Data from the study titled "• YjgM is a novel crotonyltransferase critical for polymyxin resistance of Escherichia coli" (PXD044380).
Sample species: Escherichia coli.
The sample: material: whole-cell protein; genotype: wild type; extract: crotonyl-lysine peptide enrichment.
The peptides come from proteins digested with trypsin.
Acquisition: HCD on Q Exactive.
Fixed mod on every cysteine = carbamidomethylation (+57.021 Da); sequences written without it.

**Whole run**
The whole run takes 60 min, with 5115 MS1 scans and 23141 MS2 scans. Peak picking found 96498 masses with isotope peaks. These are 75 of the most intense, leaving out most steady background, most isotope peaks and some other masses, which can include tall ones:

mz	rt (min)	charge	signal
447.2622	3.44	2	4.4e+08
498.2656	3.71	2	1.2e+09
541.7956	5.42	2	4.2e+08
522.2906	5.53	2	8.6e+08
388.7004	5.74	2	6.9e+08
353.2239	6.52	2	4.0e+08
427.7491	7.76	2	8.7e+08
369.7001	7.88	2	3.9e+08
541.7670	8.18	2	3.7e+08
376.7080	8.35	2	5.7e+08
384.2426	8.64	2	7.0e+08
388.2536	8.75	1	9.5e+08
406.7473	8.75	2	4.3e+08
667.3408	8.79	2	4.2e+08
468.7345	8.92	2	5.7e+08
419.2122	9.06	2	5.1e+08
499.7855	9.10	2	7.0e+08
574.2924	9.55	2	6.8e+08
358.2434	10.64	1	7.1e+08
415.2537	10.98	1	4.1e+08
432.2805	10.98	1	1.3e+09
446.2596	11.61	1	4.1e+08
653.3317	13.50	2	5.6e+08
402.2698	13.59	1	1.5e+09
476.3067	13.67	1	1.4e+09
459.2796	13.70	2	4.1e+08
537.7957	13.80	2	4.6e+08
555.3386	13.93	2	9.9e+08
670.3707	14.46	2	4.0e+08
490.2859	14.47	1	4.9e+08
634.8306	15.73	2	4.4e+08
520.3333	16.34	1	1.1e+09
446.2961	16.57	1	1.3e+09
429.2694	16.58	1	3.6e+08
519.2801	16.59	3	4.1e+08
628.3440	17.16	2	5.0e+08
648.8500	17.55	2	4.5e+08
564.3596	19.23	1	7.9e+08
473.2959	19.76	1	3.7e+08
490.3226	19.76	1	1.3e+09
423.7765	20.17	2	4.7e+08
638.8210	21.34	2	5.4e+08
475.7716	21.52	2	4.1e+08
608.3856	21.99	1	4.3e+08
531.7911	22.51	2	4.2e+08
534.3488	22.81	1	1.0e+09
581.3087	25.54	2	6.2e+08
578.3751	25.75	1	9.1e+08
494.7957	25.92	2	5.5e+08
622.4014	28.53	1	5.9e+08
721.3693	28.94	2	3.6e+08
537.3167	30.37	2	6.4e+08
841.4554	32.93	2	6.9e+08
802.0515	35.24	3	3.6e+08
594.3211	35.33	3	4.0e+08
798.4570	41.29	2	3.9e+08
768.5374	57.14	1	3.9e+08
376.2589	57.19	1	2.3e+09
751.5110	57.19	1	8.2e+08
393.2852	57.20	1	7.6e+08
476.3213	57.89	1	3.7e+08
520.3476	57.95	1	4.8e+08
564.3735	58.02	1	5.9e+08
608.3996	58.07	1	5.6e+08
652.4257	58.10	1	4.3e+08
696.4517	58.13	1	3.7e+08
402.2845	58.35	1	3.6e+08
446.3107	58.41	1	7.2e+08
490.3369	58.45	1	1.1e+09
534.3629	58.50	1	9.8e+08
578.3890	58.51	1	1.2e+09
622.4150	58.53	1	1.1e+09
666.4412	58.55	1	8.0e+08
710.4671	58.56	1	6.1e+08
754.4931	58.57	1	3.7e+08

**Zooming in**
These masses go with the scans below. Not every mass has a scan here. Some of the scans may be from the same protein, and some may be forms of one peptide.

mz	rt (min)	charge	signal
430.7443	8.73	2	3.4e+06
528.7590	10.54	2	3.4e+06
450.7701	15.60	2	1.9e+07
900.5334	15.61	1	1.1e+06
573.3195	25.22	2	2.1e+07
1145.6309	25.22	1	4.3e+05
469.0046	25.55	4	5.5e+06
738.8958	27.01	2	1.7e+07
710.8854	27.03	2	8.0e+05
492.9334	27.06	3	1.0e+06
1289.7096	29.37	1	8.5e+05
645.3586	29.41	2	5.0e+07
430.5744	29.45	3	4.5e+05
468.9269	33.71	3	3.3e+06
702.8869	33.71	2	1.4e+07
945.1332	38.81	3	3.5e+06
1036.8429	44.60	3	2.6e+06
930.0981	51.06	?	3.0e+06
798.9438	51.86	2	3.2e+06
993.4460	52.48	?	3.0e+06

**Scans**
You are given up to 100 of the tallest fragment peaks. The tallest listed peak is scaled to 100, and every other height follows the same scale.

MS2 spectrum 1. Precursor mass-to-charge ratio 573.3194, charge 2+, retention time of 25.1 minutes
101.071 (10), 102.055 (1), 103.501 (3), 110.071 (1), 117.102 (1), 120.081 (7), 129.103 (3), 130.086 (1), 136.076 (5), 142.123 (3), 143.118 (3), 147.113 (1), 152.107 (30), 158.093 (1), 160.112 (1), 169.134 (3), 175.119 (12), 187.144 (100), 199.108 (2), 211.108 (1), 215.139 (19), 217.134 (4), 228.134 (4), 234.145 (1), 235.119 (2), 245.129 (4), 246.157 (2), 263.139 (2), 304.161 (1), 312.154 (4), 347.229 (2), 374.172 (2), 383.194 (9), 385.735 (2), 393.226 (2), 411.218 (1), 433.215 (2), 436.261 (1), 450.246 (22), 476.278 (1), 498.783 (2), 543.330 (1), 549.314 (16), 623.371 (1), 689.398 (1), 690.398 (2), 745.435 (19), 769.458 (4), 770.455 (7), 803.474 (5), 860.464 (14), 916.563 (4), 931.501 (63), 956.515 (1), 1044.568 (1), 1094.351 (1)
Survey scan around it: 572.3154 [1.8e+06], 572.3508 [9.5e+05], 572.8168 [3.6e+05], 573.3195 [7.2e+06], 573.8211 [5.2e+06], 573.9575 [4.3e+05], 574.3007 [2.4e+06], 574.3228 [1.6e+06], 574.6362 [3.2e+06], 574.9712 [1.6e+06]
Possible identities:
* TIADK[+68.0262]VGFAR (prob. 90%)
Assigned peaks: y1 at 175.119, y2 at 246.157, y3 at 393.226, y4 at 450.246, y5 at 549.314, y6 at 745.435, y7 at 860.464, y8 at 931.501, b2 at 215.139, y1-NH3 at 158.093, y4-NH3 at 433.215, b4-H2O at 383.194, a2 at 187.144, internal-DK[+68.0262] at 312.154, immonium F at 120.081

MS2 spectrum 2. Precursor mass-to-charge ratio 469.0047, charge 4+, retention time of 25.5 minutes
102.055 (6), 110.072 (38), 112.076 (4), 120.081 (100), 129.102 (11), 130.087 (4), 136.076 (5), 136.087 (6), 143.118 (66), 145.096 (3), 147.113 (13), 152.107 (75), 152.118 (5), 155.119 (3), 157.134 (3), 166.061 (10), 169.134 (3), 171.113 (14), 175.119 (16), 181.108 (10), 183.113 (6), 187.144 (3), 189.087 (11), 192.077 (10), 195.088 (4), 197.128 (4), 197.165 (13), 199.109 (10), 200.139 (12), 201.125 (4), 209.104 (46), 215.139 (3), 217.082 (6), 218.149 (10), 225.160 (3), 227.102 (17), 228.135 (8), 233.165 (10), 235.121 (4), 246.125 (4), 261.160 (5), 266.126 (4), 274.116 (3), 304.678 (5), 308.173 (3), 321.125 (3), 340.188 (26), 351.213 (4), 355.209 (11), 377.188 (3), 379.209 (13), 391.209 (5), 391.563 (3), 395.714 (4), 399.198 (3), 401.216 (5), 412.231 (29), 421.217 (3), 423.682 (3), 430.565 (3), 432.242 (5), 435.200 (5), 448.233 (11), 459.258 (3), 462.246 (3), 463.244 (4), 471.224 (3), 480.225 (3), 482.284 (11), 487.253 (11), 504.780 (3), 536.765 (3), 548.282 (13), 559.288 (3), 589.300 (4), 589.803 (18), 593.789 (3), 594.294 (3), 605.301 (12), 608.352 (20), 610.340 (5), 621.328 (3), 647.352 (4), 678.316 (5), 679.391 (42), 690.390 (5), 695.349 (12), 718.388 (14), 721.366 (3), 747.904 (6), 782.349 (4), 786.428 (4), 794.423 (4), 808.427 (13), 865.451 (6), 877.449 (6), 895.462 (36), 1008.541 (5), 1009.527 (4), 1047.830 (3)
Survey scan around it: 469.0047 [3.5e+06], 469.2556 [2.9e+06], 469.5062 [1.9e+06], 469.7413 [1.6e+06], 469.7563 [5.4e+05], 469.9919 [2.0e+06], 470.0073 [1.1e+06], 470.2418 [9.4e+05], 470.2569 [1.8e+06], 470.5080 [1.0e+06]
Possible identities:
* AVAHPELFLSEAK[+68.0262]GHAK (prob. 90%)
Assigned peaks: y1 at 147.113, y2 at 218.149, y3 at 355.209, y4 at 412.231, y5 at 608.352, y5++ at 304.678, y6 at 679.391, y7 at 808.427, y8 at 895.462, y8++ at 448.233, y9 at 1008.541, y9++ at 504.780, y13++ at 747.904, b2 at 171.113, b4 at 379.209, b6 at 605.301, b7 at 718.388, b8 at 865.451, y1-H2O at 129.102, y1-NH3 at 130.087, y2-H2O at 200.139, y2-NH3 at 201.125, y7-H2O++ at 395.714, y8-H2O at 877.449, a2 at 143.118, a4 at 351.213, a7 at 690.390, internal-AH-CO at 181.108, internal-SE-CO at 189.087, internal-GH at 195.088, internal-PE-CO at 199.109, internal-AH at 209.104, internal-SE at 217.082, internal-PE at 227.102, internal-LF-CO at 233.165, internal-HP at 235.121, internal-LF at 261.160, internal-GHA at 266.126, internal-VAH at 308.173, internal-PEL at 340.188, internal-K[+68.0262]GH at 391.209, internal-AHPE at 435.200, internal-AK[+68.0262]GH at 462.246, internal-PELF at 487.253, immonium E at 102.055, immonium H at 110.072, immonium F at 120.081

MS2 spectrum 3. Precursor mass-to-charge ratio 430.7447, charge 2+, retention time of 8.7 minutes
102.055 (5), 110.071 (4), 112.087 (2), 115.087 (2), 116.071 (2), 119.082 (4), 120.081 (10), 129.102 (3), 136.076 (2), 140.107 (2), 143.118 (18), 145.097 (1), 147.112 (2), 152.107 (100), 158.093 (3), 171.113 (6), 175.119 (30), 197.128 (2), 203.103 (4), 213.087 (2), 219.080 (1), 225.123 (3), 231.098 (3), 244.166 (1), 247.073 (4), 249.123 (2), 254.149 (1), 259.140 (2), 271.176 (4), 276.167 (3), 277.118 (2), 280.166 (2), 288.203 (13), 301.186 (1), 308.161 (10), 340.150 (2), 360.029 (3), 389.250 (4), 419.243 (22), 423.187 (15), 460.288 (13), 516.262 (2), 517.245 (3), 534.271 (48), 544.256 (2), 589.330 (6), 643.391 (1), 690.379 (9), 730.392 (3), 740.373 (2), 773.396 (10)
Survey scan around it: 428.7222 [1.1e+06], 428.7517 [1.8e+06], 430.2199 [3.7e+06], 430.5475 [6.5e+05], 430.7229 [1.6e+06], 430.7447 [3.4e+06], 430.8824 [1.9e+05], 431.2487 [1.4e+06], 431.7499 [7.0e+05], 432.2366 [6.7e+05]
Possible identities:
* GLTEALTR (prob. 98%)
Assigned peaks: y1 at 175.119, y2 at 276.167, y3 at 389.250, y4 at 460.288, y5 at 589.330, y6 at 690.379, b2 at 171.113, y1-NH3 at 158.093, y2-NH3 at 259.140, b3-H2O at 254.149, a2 at 143.118, a3 at 244.166, immonium E at 102.055, immonium R-NH3 at 112.087

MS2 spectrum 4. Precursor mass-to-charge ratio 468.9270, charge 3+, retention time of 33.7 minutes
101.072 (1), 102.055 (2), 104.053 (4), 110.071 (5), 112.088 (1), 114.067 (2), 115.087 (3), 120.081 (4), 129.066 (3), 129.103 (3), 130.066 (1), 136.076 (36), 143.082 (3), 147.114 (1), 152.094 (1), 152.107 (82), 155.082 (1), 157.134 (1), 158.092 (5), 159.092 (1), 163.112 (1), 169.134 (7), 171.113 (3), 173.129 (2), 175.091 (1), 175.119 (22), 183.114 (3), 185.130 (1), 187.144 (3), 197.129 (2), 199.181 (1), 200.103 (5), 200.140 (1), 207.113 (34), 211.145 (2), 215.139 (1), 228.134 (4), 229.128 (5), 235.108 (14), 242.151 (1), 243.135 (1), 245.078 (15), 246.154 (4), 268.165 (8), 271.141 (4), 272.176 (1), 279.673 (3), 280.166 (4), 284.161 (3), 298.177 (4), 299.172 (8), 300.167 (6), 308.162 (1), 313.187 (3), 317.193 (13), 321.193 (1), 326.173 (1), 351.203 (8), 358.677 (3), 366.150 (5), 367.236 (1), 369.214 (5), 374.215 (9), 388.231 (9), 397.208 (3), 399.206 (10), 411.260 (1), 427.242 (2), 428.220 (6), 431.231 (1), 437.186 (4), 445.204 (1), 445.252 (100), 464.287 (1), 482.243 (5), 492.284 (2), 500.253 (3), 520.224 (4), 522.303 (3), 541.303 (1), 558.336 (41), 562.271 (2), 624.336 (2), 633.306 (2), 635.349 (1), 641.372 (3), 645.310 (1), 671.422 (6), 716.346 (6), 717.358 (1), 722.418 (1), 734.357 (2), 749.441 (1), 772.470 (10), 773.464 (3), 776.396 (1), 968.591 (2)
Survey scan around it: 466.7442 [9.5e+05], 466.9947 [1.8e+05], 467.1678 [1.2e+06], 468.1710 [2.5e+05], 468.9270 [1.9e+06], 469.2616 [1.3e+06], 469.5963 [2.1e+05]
Possible identities:
* AYMAK[+68.0262]TLLGAAAR (prob. 99%)
Assigned peaks: y1 at 175.119, y2 at 246.154, y3 at 317.193, y4 at 388.231, y5 at 445.252, y6 at 558.336, y6++ at 279.673, y7 at 671.422, y8 at 772.470, y9 at 968.591, b2 at 235.108, b3 at 366.150, b4 at 437.186, b5 at 633.306, b6 at 734.357, y1-NH3 at 158.092, y2-NH3 at 229.128, y3-NH3 at 300.167, b6-H2O at 716.346, b6-H2O++ at 358.677, a2 at 207.113, internal-GA-CO at 101.072, internal-AA-CO at 115.087, internal-GA at 129.066, internal-AA at 143.082, internal-LG at 171.113, internal-TL-CO at 187.144, internal-TL-H2O at 197.129, internal-GAA at 200.103, internal-TL at 215.139, internal-LGA at 242.151, internal-AK[+68.0262] at 268.165, internal-GAAA at 271.141, internal-K[+68.0262]T-H2O at 280.166, internal-K[+68.0262]T at 298.177, internal-LGAA at 313.187, internal-AK[+68.0262]T-H2O at 351.203, internal-AK[+68.0262]T at 369.214, internal-MAK[+68.0262] at 399.206, internal-K[+68.0262]TL at 411.260, internal-MAK[+68.0262]T at 500.253, internal-YMAK[+68.0262] at 562.271, immonium M at 104.053, immonium R-NH3 at 112.088, immonium Y at 136.076

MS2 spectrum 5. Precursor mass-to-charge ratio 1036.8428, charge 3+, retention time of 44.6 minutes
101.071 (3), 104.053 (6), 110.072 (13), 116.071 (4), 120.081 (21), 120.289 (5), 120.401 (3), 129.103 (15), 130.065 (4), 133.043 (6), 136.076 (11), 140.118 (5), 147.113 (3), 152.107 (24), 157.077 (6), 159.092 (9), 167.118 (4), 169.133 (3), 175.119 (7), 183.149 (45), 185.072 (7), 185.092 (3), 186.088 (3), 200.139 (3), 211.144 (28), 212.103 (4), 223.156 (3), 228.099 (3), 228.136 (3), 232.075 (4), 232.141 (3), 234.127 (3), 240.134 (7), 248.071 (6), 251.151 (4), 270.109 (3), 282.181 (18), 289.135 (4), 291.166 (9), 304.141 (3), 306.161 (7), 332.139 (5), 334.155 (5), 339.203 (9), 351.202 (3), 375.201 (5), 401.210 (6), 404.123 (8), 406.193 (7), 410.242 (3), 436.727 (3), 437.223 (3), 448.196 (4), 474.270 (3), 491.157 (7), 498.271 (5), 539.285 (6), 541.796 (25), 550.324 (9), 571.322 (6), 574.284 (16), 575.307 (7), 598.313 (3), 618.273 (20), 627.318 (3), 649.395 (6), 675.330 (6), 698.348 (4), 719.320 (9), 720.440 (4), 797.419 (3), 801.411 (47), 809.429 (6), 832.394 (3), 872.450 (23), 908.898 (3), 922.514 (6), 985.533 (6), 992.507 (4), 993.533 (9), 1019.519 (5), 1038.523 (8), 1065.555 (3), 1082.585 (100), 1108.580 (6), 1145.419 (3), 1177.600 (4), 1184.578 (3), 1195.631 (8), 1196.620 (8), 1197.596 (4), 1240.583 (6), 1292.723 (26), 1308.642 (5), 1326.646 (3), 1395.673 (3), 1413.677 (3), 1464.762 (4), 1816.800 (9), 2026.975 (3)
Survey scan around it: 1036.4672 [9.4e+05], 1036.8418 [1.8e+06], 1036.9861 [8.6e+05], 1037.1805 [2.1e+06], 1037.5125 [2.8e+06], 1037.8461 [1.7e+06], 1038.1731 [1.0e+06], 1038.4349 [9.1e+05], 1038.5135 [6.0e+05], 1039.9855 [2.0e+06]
Possible identities:
* AGFSK[+68.0262]IHLDASMSCAGDPIPLAPETVAER (prob. 99%)
Assigned peaks: y1 at 175.119, y3 at 375.201, y4 at 474.270, y5 at 575.307, y7 at 801.411, y7++ at 401.210, y8 at 872.450, y8++ at 436.727, y9 at 985.533, y10 at 1082.585, y10++ at 541.796, y12 at 1292.723, y14 at 1464.762, b7 at 809.429, b8 at 922.514, b10 at 1108.580, b11 at 1195.631, b11++ at 598.313, b12 at 1326.646, b13 at 1413.677, b17 at 1816.800, b17++ at 908.898, b19 at 2026.975, y10-NH3 at 1065.555, b9-H2O at 1019.519, b11-H2O at 1177.600, b12-H2O at 1308.642, b13-H2O at 1395.673, b13-H2O++ at 698.348, a2 at 101.071, internal-PI-CO at 183.149, internal-PI at 211.144, internal-IH-CO at 223.156, internal-CA at 232.075, internal-SC at 248.071, internal-IH at 251.151, internal-GDP at 270.109, internal-PLA at 282.181, internal-CAGD at 404.123, immonium M at 104.053, immonium H at 110.072, immonium F at 120.081, immonium C(cam) at 133.043

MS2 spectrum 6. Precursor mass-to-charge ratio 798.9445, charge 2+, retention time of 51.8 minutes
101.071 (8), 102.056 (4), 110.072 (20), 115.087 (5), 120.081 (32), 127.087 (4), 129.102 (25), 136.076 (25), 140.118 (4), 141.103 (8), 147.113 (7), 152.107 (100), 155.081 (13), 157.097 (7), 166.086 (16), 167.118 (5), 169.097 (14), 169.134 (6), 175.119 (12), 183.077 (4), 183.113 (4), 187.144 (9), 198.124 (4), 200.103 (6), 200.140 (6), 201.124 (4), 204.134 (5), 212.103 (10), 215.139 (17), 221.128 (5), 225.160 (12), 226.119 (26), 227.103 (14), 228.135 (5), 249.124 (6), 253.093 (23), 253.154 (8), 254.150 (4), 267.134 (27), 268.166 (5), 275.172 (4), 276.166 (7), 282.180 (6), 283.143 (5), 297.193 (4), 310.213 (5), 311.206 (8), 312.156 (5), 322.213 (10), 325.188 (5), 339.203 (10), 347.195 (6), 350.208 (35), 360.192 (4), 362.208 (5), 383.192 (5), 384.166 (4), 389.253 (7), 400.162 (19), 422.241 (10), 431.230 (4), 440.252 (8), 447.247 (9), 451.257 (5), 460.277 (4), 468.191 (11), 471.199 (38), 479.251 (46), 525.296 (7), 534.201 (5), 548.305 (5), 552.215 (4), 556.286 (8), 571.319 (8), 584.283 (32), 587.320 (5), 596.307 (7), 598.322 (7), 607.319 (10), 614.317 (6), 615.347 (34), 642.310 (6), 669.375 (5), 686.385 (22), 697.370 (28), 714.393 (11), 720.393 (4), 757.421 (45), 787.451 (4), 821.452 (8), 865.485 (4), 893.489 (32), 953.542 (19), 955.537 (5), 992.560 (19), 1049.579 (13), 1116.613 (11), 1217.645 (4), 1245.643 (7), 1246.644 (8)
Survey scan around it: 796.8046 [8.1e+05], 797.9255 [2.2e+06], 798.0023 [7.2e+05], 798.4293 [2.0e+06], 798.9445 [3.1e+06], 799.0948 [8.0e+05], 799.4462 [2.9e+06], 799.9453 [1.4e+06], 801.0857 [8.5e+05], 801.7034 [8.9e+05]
Possible identities:
* DHFAILK[+68.0262]VGPALTF (prob. 90%)
Assigned peaks: y1 at 166.086, y2 at 267.134, y4 at 451.257, y5 at 548.305, b2 at 253.093, b3 at 400.162, b4 at 471.199, b5 at 584.283, b6 at 697.370, b7 at 893.489, b7++ at 447.247, b8 at 992.560, b9 at 1049.579, b9++ at 525.296, y2-H2O at 249.124, y3-H2O at 362.208, y6-H2O at 587.320, y7-H2O at 686.385, a5 at 556.286, a6 at 669.375, internal-GPA at 226.119, internal-VGP at 254.150, internal-PAL at 282.180, internal-VGPA at 325.188, internal-GPAL at 339.203, immonium H at 110.072, immonium F at 120.081

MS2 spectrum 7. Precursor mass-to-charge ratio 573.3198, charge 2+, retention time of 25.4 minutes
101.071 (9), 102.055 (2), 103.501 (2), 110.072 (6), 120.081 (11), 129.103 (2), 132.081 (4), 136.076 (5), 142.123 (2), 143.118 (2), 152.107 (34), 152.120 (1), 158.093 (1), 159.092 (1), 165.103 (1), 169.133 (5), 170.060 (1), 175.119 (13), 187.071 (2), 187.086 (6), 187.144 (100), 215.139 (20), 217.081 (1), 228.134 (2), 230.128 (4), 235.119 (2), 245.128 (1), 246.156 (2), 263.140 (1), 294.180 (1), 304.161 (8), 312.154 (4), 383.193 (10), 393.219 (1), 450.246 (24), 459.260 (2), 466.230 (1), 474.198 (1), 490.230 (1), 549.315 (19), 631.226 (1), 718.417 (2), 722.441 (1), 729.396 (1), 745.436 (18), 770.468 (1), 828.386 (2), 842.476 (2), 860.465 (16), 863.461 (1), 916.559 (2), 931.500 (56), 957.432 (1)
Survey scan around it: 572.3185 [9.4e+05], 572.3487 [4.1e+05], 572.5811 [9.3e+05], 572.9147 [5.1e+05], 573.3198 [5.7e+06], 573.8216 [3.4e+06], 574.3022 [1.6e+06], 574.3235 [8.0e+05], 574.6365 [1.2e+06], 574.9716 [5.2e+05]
Same precursor as scan 1 and at about the same time. Recurring here: scan 1's b2, y1, y2, y4, y5, y6, y7 and y8.
Possible identities:
* TIADK[+68.0262]VGFAR (prob. 90%)
Assigned peaks: y1 at 175.119, y2 at 246.156, y4 at 450.246, y5 at 549.315, y6 at 745.436, y7 at 860.465, y8 at 931.500, b2 at 215.139, y1-NH3 at 158.093, b4-H2O at 383.193, a2 at 187.144, internal-AD at 187.071, internal-DK[+68.0262] at 312.154, immonium F at 120.081

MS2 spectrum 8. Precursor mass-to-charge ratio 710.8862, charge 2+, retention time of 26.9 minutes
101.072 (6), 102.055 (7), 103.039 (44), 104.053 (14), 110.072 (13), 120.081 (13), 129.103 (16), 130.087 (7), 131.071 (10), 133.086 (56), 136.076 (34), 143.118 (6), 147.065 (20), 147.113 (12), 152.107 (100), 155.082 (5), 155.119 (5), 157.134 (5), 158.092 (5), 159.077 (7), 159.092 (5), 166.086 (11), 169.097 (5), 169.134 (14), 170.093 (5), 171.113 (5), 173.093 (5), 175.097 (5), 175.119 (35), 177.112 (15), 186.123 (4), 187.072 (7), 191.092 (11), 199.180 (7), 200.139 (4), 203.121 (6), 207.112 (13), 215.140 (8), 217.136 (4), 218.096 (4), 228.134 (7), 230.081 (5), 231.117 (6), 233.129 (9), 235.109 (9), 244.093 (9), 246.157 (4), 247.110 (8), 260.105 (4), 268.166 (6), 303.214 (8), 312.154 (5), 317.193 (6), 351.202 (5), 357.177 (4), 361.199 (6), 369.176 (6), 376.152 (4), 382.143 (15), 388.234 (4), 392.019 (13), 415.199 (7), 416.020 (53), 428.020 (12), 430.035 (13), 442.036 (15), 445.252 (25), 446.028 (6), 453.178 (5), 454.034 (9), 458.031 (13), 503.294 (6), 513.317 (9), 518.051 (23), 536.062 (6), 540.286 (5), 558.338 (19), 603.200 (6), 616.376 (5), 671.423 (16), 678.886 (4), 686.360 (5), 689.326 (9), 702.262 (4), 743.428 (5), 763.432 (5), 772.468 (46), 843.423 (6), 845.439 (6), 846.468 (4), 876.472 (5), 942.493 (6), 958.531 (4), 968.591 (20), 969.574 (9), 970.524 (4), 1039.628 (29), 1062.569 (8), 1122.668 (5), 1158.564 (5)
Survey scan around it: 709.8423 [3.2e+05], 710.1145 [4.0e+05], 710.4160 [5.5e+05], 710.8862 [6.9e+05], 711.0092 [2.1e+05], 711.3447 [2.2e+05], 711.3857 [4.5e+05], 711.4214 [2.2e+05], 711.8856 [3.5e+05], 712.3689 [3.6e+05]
Relative to scan 4, the neutral mass is about 16.00 Da heavier. Recurring here: that scan's y2, y3, y4, y5, y6, y7, y8 and y9. Moved by the same mass: scan 4's b3 to 382.143, b4 to 453.178.
Possible identities:
* AYM[+15.9949]AK[+68.0262]TLLGAAAR (prob. 99%)
Assigned peaks: y1 at 175.119, y2 at 246.157, y3 at 317.193, y4 at 388.234, y5 at 445.252, y6 at 558.338, y7 at 671.423, y8 at 772.468, y9 at 968.591, y10 at 1039.628, b2 at 235.109, b3 at 382.143, b4 at 453.178, y1-NH3 at 158.092, y11-CH4SO at 1122.668, a2 at 207.112, prec-CH4SO++ at 678.886, internal-M[+15.9949]AK[+68.0262] at 415.199, immonium M at 104.053, immonium Y at 136.076

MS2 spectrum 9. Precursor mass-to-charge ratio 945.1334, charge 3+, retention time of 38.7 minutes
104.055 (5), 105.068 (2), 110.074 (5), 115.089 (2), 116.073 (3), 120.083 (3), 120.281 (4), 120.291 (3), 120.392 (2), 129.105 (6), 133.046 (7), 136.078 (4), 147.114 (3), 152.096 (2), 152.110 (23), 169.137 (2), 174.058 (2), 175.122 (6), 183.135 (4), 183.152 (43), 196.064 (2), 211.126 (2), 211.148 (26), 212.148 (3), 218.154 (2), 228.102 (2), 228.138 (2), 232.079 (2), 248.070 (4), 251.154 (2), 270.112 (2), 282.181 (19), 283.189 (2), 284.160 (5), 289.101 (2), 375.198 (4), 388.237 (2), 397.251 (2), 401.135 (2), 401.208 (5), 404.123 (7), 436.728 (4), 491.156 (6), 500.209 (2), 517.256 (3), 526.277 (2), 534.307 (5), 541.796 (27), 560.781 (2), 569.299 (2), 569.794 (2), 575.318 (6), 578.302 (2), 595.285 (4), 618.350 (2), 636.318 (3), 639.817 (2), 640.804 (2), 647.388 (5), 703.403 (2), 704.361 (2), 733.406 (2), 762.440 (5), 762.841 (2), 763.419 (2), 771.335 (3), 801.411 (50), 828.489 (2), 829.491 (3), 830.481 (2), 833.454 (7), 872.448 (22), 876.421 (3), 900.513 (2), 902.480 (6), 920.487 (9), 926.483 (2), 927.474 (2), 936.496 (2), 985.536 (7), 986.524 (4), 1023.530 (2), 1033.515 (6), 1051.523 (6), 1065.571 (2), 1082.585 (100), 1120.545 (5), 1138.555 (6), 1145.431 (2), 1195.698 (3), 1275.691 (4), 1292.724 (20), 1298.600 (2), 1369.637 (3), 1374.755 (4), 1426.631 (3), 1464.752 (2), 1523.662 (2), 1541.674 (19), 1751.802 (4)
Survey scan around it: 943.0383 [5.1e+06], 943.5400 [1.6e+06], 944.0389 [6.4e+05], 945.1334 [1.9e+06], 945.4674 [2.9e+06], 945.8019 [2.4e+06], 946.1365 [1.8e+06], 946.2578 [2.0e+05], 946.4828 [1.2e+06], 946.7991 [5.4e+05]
Relative to scan 5, the neutral mass is about 275.13 Da lighter. The peaks in common include that scan's y7++, y8, y8++, y9, y10, y10++, y12 and y14. Shifted by that mass: that scan's b7 to 534.307 (b4 here), b8 to 647.388 (b5 here), b10 to 833.454 (b7 here), b11 to 920.487 (b8 here), b12 to 1051.523 (b9 here).
Possible identities:
* SK[+68.0262]IHLDASMSCAGDPIPLAPETVAER (prob. 90%)
Assigned peaks: y1 at 175.122, y3 at 375.198, y5 at 575.318, y6 at 704.361, y7 at 801.411, y7++ at 401.208, y8 at 872.448, y8++ at 436.728, y9 at 985.536, y10 at 1082.585, y10++ at 541.796, y12 at 1292.724, y14 at 1464.752, b2 at 284.160, b3 at 397.251, b4 at 534.307, b5 at 647.388, b7 at 833.454, b8 at 920.487, b9 at 1051.523, b10 at 1138.555, b11 at 1298.600, b12 at 1369.637, b13 at 1426.631, b14 at 1541.674, b14++ at 771.335, b16 at 1751.802, b16++ at 876.421, y10-NH3 at 1065.571, y12-NH3 at 1275.691, b8-H2O at 902.480, b9-H2O at 1033.515, b9-H2O++ at 517.256, b10-H2O at 1120.545, b10-H2O++ at 560.781, b14-H2O at 1523.662, a9 at 1023.530, internal-SC at 248.070, internal-PLA at 282.181, internal-CAGD at 404.123, immonium M at 104.055, immonium H at 110.074

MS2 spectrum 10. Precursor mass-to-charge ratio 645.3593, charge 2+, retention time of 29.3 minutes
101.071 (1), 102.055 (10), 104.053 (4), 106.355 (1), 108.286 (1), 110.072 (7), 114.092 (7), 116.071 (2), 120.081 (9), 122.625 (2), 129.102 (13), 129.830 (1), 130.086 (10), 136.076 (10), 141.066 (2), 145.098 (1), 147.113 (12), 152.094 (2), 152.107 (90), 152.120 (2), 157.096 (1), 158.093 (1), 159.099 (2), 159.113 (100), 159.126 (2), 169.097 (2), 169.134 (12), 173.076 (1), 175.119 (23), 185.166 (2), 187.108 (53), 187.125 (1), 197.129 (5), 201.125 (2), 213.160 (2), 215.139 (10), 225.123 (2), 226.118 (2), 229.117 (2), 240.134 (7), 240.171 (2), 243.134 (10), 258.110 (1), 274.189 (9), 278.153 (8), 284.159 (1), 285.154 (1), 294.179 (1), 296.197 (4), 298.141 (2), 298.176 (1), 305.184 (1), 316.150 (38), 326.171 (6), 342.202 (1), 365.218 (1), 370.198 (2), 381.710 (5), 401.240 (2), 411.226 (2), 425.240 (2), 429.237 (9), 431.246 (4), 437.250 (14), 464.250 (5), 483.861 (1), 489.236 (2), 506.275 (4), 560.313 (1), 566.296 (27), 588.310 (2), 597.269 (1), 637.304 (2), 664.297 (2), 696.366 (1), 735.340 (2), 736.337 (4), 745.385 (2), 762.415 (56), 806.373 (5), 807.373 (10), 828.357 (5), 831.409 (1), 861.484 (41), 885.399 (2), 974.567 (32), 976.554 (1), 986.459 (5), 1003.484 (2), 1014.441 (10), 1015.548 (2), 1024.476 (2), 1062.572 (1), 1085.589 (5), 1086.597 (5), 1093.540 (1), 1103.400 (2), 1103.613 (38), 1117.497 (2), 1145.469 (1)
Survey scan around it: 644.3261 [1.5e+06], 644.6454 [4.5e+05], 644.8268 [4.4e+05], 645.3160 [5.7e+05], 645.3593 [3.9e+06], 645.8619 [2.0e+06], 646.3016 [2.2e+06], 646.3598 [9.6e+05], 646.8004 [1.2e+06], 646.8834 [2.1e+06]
Possible identities:
* SVELVK[+68.0262]EYVR (prob. 99%)
Assigned peaks: y1 at 175.119, y2 at 274.189, y3 at 437.250, y4 at 566.296, y5 at 762.415, y5++ at 381.710, y6 at 861.484, y6++ at 431.246, y7 at 974.567, y8 at 1103.613, b2 at 187.108, b3 at 316.150, b4 at 429.237, y1-NH3 at 158.093, y5-NH3 at 745.385, y8-H2O at 1085.589, b2-H2O at 169.097, b3-H2O at 298.141, b4-H2O at 411.226, a2 at 159.113, a4 at 401.240, internal-LV-CO at 185.166, internal-VE-CO at 201.125, internal-LV at 213.160, internal-EL-CO at 215.139, internal-EL-H2O at 225.123, internal-VE at 229.117, internal-EL at 243.134, internal-VK[+68.0262] at 296.197, internal-K[+68.0262]E-CO at 298.176, internal-K[+68.0262]E at 326.171, internal-VEL at 342.202, internal-VK[+68.0262]E at 425.240, internal-K[+68.0262]EY at 489.236, immonium E at 102.055, immonium Y at 136.076, y8-H2O iso1 at 1086.597

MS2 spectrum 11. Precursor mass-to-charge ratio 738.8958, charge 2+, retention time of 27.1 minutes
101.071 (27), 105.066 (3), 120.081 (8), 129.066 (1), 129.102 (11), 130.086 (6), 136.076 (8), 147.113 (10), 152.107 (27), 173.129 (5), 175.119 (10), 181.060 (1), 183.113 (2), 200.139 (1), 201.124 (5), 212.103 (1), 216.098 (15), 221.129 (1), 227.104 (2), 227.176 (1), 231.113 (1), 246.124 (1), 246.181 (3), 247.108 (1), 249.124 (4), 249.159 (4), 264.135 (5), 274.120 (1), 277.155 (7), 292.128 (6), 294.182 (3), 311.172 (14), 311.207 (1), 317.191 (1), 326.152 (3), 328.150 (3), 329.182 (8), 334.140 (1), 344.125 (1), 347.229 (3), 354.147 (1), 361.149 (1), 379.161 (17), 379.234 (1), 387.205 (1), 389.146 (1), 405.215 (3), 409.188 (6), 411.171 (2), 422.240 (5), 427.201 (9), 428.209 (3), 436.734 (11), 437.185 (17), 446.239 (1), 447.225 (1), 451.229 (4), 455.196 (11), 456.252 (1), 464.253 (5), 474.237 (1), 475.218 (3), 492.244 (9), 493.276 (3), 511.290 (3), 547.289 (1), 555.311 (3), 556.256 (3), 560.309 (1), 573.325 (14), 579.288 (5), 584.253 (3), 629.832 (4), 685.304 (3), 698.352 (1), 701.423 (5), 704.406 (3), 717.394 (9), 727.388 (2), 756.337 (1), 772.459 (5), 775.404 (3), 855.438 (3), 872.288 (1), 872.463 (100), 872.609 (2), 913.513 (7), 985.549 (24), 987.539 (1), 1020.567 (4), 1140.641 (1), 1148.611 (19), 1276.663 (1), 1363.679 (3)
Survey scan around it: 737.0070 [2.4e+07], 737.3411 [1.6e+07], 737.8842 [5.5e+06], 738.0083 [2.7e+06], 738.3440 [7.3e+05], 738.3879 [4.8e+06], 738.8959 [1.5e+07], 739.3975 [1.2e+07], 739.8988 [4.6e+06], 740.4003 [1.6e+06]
Possible identities:
* ISQYLPK[+68.0262]QFER (prob. 90%)
Assigned peaks: y1 at 175.119, y3 at 451.229, y4 at 579.288, y5 at 775.404, y6 at 872.463, y6++ at 436.734, y7 at 985.549, y7++ at 493.276, y8 at 1148.611, y9 at 1276.663, b2 at 201.124, b3 at 329.182, b4 at 492.244, y6-NH3 at 855.438, y9-H2O++ at 629.832, b2-H2O at 183.113, b3-H2O at 311.172, b4-H2O at 474.237, b4-NH3 at 475.218, a2 at 173.129, a4 at 464.253, internal-SQ at 216.098, internal-YL-CO at 249.159, internal-QY-CO at 264.135, internal-YL at 277.155, internal-QY at 292.128, internal-PK[+68.0262] at 294.182, internal-SQY-H2O at 361.149, internal-SQY at 379.161, internal-QYL at 405.215, internal-PK[+68.0262]Q at 422.240, internal-PK[+68.0262]QFE at 698.352, immonium Q at 101.071, immonium F at 120.081, immonium Y at 136.076

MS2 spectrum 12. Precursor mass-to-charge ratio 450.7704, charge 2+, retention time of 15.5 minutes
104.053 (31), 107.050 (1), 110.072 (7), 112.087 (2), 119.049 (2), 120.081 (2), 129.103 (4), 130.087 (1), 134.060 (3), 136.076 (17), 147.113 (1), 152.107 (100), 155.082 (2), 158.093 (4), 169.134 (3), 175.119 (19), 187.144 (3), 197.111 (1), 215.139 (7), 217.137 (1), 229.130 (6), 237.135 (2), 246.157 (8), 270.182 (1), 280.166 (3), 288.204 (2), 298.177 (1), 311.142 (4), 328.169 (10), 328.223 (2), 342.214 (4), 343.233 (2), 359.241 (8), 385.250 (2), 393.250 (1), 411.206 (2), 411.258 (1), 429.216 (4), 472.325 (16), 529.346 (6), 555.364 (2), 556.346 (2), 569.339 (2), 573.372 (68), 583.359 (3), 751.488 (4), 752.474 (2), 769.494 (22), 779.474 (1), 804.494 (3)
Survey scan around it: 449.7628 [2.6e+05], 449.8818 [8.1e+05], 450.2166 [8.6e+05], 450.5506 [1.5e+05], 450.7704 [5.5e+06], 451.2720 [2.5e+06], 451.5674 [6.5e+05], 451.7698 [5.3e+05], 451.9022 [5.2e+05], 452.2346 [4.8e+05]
Possible identities:
* MK[+68.0262]TLIAR (prob. 99%)
Assigned peaks: y1 at 175.119, y2 at 246.157, y3 at 359.241, y4 at 472.325, y5 at 573.372, y6 at 769.494, y6++ at 385.250, b2 at 328.169, b3 at 429.216, y1-NH3 at 158.093, y2-NH3 at 229.130, y3-NH3 at 342.214, y5-H2O at 555.364, y5-NH3 at 556.346, y6-H2O at 751.488, y6-NH3 at 752.474, b2-NH3 at 311.142, b3-H2O at 411.206, internal-TL-CO at 187.144, internal-TL at 215.139, internal-K[+68.0262]T-CO at 270.182, internal-K[+68.0262]T-H2O at 280.166, internal-K[+68.0262]T at 298.177, internal-TLI at 328.223, internal-K[+68.0262]TL-H2O at 393.250, internal-K[+68.0262]TL at 411.258, immonium M at 104.053, immonium R-NH3 at 112.087

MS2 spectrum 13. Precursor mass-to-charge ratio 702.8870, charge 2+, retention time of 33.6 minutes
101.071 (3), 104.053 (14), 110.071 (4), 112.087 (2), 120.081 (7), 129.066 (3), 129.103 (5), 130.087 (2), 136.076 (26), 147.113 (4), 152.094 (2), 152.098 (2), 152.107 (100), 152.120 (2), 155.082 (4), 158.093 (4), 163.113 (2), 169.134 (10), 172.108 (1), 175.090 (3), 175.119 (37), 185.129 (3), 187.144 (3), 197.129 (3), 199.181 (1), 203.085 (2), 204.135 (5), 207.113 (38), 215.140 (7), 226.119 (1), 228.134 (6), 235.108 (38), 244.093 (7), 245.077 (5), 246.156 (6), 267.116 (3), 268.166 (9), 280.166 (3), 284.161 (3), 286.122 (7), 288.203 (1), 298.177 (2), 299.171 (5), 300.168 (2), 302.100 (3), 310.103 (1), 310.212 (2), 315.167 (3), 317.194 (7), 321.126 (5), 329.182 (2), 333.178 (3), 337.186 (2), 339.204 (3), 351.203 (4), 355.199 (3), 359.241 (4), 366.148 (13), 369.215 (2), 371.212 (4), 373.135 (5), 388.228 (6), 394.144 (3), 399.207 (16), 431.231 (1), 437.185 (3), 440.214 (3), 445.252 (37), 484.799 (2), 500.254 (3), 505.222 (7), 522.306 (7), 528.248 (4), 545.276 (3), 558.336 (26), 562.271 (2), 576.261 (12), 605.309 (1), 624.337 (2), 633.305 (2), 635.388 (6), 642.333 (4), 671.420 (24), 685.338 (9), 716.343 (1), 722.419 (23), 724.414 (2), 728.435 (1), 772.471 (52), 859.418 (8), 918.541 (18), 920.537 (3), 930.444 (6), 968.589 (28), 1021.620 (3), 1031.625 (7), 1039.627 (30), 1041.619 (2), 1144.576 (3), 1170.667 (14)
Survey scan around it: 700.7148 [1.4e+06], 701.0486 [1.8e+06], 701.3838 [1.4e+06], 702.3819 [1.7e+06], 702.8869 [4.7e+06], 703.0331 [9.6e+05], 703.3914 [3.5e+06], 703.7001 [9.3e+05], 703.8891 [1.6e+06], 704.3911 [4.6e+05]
The same neutral mass as scan 4, at another charge and at about the same time. The peaks in common include that scan's y2, y3, y4, y5, y6, y7, y8 and y9.
Possible identities:
* AYMAK[+68.0262]TLLGAAAR (prob. 99%)
Assigned peaks: y1 at 175.119, y2 at 246.156, y3 at 317.194, y4 at 388.228, y5 at 445.252, y6 at 558.336, y7 at 671.420, y8 at 772.471, y9 at 968.589, y9++ at 484.799, y10 at 1039.627, y11 at 1170.667, b2 at 235.108, b3 at 366.148, b4 at 437.185, b5 at 633.305, y1-NH3 at 158.093, y3-NH3 at 300.168, y10-H2O at 1021.620, b6-H2O at 716.343, a2 at 207.113, a5 at 605.309, internal-GA-CO at 101.071, internal-GA at 129.066, internal-MA-CO at 175.090, internal-TL-CO at 187.144, internal-TL-H2O at 197.129, internal-MA at 203.085, internal-TL at 215.140, internal-AK[+68.0262] at 268.166, internal-K[+68.0262]T-H2O at 280.166, internal-K[+68.0262]T at 298.177, internal-AK[+68.0262]T-H2O at 351.203, internal-AK[+68.0262]T at 369.215, internal-MAK[+68.0262] at 399.207, internal-MAK[+68.0262]T at 500.254, internal-YMAK[+68.0262] at 562.271, immonium M at 104.053, immonium R-NH3 at 112.087, immonium Y at 136.076

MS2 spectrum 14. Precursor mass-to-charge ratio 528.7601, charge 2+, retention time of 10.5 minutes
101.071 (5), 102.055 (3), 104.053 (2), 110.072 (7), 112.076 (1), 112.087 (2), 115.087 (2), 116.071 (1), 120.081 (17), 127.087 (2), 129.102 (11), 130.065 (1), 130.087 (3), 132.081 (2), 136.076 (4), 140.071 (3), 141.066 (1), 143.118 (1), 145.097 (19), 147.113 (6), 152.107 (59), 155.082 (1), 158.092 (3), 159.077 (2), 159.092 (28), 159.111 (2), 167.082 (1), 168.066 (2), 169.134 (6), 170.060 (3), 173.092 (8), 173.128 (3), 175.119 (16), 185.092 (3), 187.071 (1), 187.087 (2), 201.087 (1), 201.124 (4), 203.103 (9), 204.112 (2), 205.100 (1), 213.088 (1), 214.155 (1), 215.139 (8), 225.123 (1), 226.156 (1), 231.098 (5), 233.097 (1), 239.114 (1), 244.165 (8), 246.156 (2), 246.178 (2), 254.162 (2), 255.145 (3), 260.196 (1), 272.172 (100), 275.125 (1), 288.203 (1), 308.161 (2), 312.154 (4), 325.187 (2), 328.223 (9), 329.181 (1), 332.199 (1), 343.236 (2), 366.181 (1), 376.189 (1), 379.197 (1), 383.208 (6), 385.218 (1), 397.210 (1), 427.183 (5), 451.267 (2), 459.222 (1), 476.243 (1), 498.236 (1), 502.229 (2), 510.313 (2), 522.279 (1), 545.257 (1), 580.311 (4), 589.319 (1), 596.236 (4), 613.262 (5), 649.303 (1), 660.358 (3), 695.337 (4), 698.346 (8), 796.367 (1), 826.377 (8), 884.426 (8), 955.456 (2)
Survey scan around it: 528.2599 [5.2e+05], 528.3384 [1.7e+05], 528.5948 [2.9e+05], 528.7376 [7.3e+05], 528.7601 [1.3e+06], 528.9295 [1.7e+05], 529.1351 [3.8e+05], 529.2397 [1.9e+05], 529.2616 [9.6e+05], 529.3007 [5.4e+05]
Possible identities:
* TAWK[+68.0262]DDPR (prob. 99%)
Assigned peaks: y1 at 175.119, y2 at 272.172, y4 at 502.229, y5 at 698.346, y6 at 884.426, y7 at 955.456, b2 at 173.092, y1-NH3 at 158.092, y2-H2O at 254.162, y2-NH3 at 255.145, b2-H2O at 155.082, a2 at 145.097, internal-DP-CO at 185.092, internal-DP at 213.088, internal-K[+68.0262]D at 312.154, internal-WK[+68.0262] at 383.208, internal-K[+68.0262]DD at 427.183, internal-WK[+68.0262]D at 498.236, internal-WK[+68.0262]DD at 613.262, immonium R-NH3 at 112.087, immonium W at 159.092

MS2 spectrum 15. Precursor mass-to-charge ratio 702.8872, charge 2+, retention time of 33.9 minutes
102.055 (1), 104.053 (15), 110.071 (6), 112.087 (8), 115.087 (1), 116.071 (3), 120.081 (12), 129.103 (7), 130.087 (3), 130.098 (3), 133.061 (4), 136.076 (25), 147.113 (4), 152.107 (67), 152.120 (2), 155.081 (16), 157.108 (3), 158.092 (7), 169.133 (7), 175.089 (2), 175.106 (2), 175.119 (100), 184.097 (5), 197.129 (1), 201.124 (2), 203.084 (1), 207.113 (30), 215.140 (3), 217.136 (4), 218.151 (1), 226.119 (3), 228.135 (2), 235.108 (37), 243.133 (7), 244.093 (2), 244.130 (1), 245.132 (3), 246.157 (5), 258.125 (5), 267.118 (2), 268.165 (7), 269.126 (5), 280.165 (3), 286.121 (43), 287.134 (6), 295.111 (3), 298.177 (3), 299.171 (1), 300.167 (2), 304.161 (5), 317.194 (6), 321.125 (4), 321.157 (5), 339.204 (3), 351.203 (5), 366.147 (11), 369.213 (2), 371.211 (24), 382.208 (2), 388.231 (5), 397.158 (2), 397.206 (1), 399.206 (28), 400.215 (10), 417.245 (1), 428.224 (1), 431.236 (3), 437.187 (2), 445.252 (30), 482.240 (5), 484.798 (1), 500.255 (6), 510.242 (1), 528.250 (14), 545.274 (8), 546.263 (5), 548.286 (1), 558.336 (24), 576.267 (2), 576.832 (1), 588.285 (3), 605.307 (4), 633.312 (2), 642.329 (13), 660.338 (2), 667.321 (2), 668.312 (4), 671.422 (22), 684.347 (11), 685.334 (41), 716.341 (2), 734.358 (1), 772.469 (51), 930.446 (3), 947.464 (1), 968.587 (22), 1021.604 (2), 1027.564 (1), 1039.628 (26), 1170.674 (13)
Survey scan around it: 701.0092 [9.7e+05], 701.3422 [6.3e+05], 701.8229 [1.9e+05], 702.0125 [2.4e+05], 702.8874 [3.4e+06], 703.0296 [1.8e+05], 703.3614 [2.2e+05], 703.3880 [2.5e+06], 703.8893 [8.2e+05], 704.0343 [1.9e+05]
Same precursor as scan 13 and at about the same time. Shared peaks include scan 13's y5, y6, y7, y8, y9, y9++, y10 and y11.
Possible identities:
* AYMAK[+68.0262]TLLGAAAR (prob. 99%)
Assigned peaks: y1 at 175.119, y2 at 246.157, y3 at 317.194, y4 at 388.231, y5 at 445.252, y6 at 558.336, y7 at 671.422, y8 at 772.469, y9 at 968.587, y9++ at 484.798, y10 at 1039.628, y11 at 1170.674, b2 at 235.108, b3 at 366.147, b4 at 437.187, b5 at 633.312, b6 at 734.358, y1-H2O at 157.108, y1-NH3 at 158.092, y3-NH3 at 300.167, y5-NH3 at 428.224, y11-H2O++ at 576.832, b6-H2O at 716.341, a2 at 207.113, internal-MA-CO at 175.089, internal-TL-H2O at 197.129, internal-MA at 203.084, internal-TL at 215.140, internal-YM-CO at 267.118, internal-AK[+68.0262] at 268.165, internal-K[+68.0262]T-H2O at 280.165, internal-YM at 295.111, internal-K[+68.0262]T at 298.177, internal-AK[+68.0262]T-H2O at 351.203, internal-AK[+68.0262]T at 369.213, internal-MAK[+68.0262] at 399.206, internal-MAK[+68.0262]T at 500.255, immonium M at 104.053, immonium R-NH3 at 112.087, immonium Y at 136.076

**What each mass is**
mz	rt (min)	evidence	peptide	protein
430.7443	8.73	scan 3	GLTEALTR	gatZ
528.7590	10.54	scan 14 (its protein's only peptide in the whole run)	TAWK[+68.0262]DDPR	cra (rests on one peptide)
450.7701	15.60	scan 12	MK[+68.0262]TLIAR	gatZ
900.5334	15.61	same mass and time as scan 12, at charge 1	MK[+68.0262]TLIAR	gatZ
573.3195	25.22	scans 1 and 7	TIADK[+68.0262]VGFAR	gatZ
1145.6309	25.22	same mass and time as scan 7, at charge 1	TIADK[+68.0262]VGFAR	gatZ
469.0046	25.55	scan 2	AVAHPELFLSEAK[+68.0262]GHAK	fruA
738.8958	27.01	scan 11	ISQYLPK[+68.0262]QFER	gatZ
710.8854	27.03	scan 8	AYM[+15.9949]AK[+68.0262]TLLGAAAR	fruA
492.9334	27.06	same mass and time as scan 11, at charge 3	ISQYLPK[+68.0262]QFER	gatZ
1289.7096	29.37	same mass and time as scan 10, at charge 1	SVELVK[+68.0262]EYVR	gatZ
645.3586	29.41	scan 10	SVELVK[+68.0262]EYVR	gatZ
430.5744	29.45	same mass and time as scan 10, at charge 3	SVELVK[+68.0262]EYVR	gatZ
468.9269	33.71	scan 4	AYMAK[+68.0262]TLLGAAAR	fruA
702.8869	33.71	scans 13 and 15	AYMAK[+68.0262]TLLGAAAR	fruA
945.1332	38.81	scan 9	SK[+68.0262]IHLDASMSCAGDPIPLAPETVAER	gatZ
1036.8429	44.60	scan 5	AGFSK[+68.0262]IHLDASMSCAGDPIPLAPETVAER	gatZ
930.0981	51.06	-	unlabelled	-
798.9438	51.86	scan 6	DHFAILK[+68.0262]VGPALTF	gatZ (or a close relative)
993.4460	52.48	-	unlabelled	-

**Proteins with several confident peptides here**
- Scans 1, 3, 5, 6, 7, 9, 10, 11 and 12: 8 peptides of D-tagatose-1,6-bisphosphate aldolase subunit GatZ (gatZ, P0C8J8). These scans cover residues 1-7, 70-79, 106-144, 208-215, 273-286 and 379-389 of its 420 residues. 1 of the peptides could also come from a close relative.
- Scans 2, 4, 8, 13 and 15: 2 peptides of PTS system fructose-specific EIIB'BC component (fruA, P20966). These scans cover residues 16-28 and 70-86 of its 563 residues.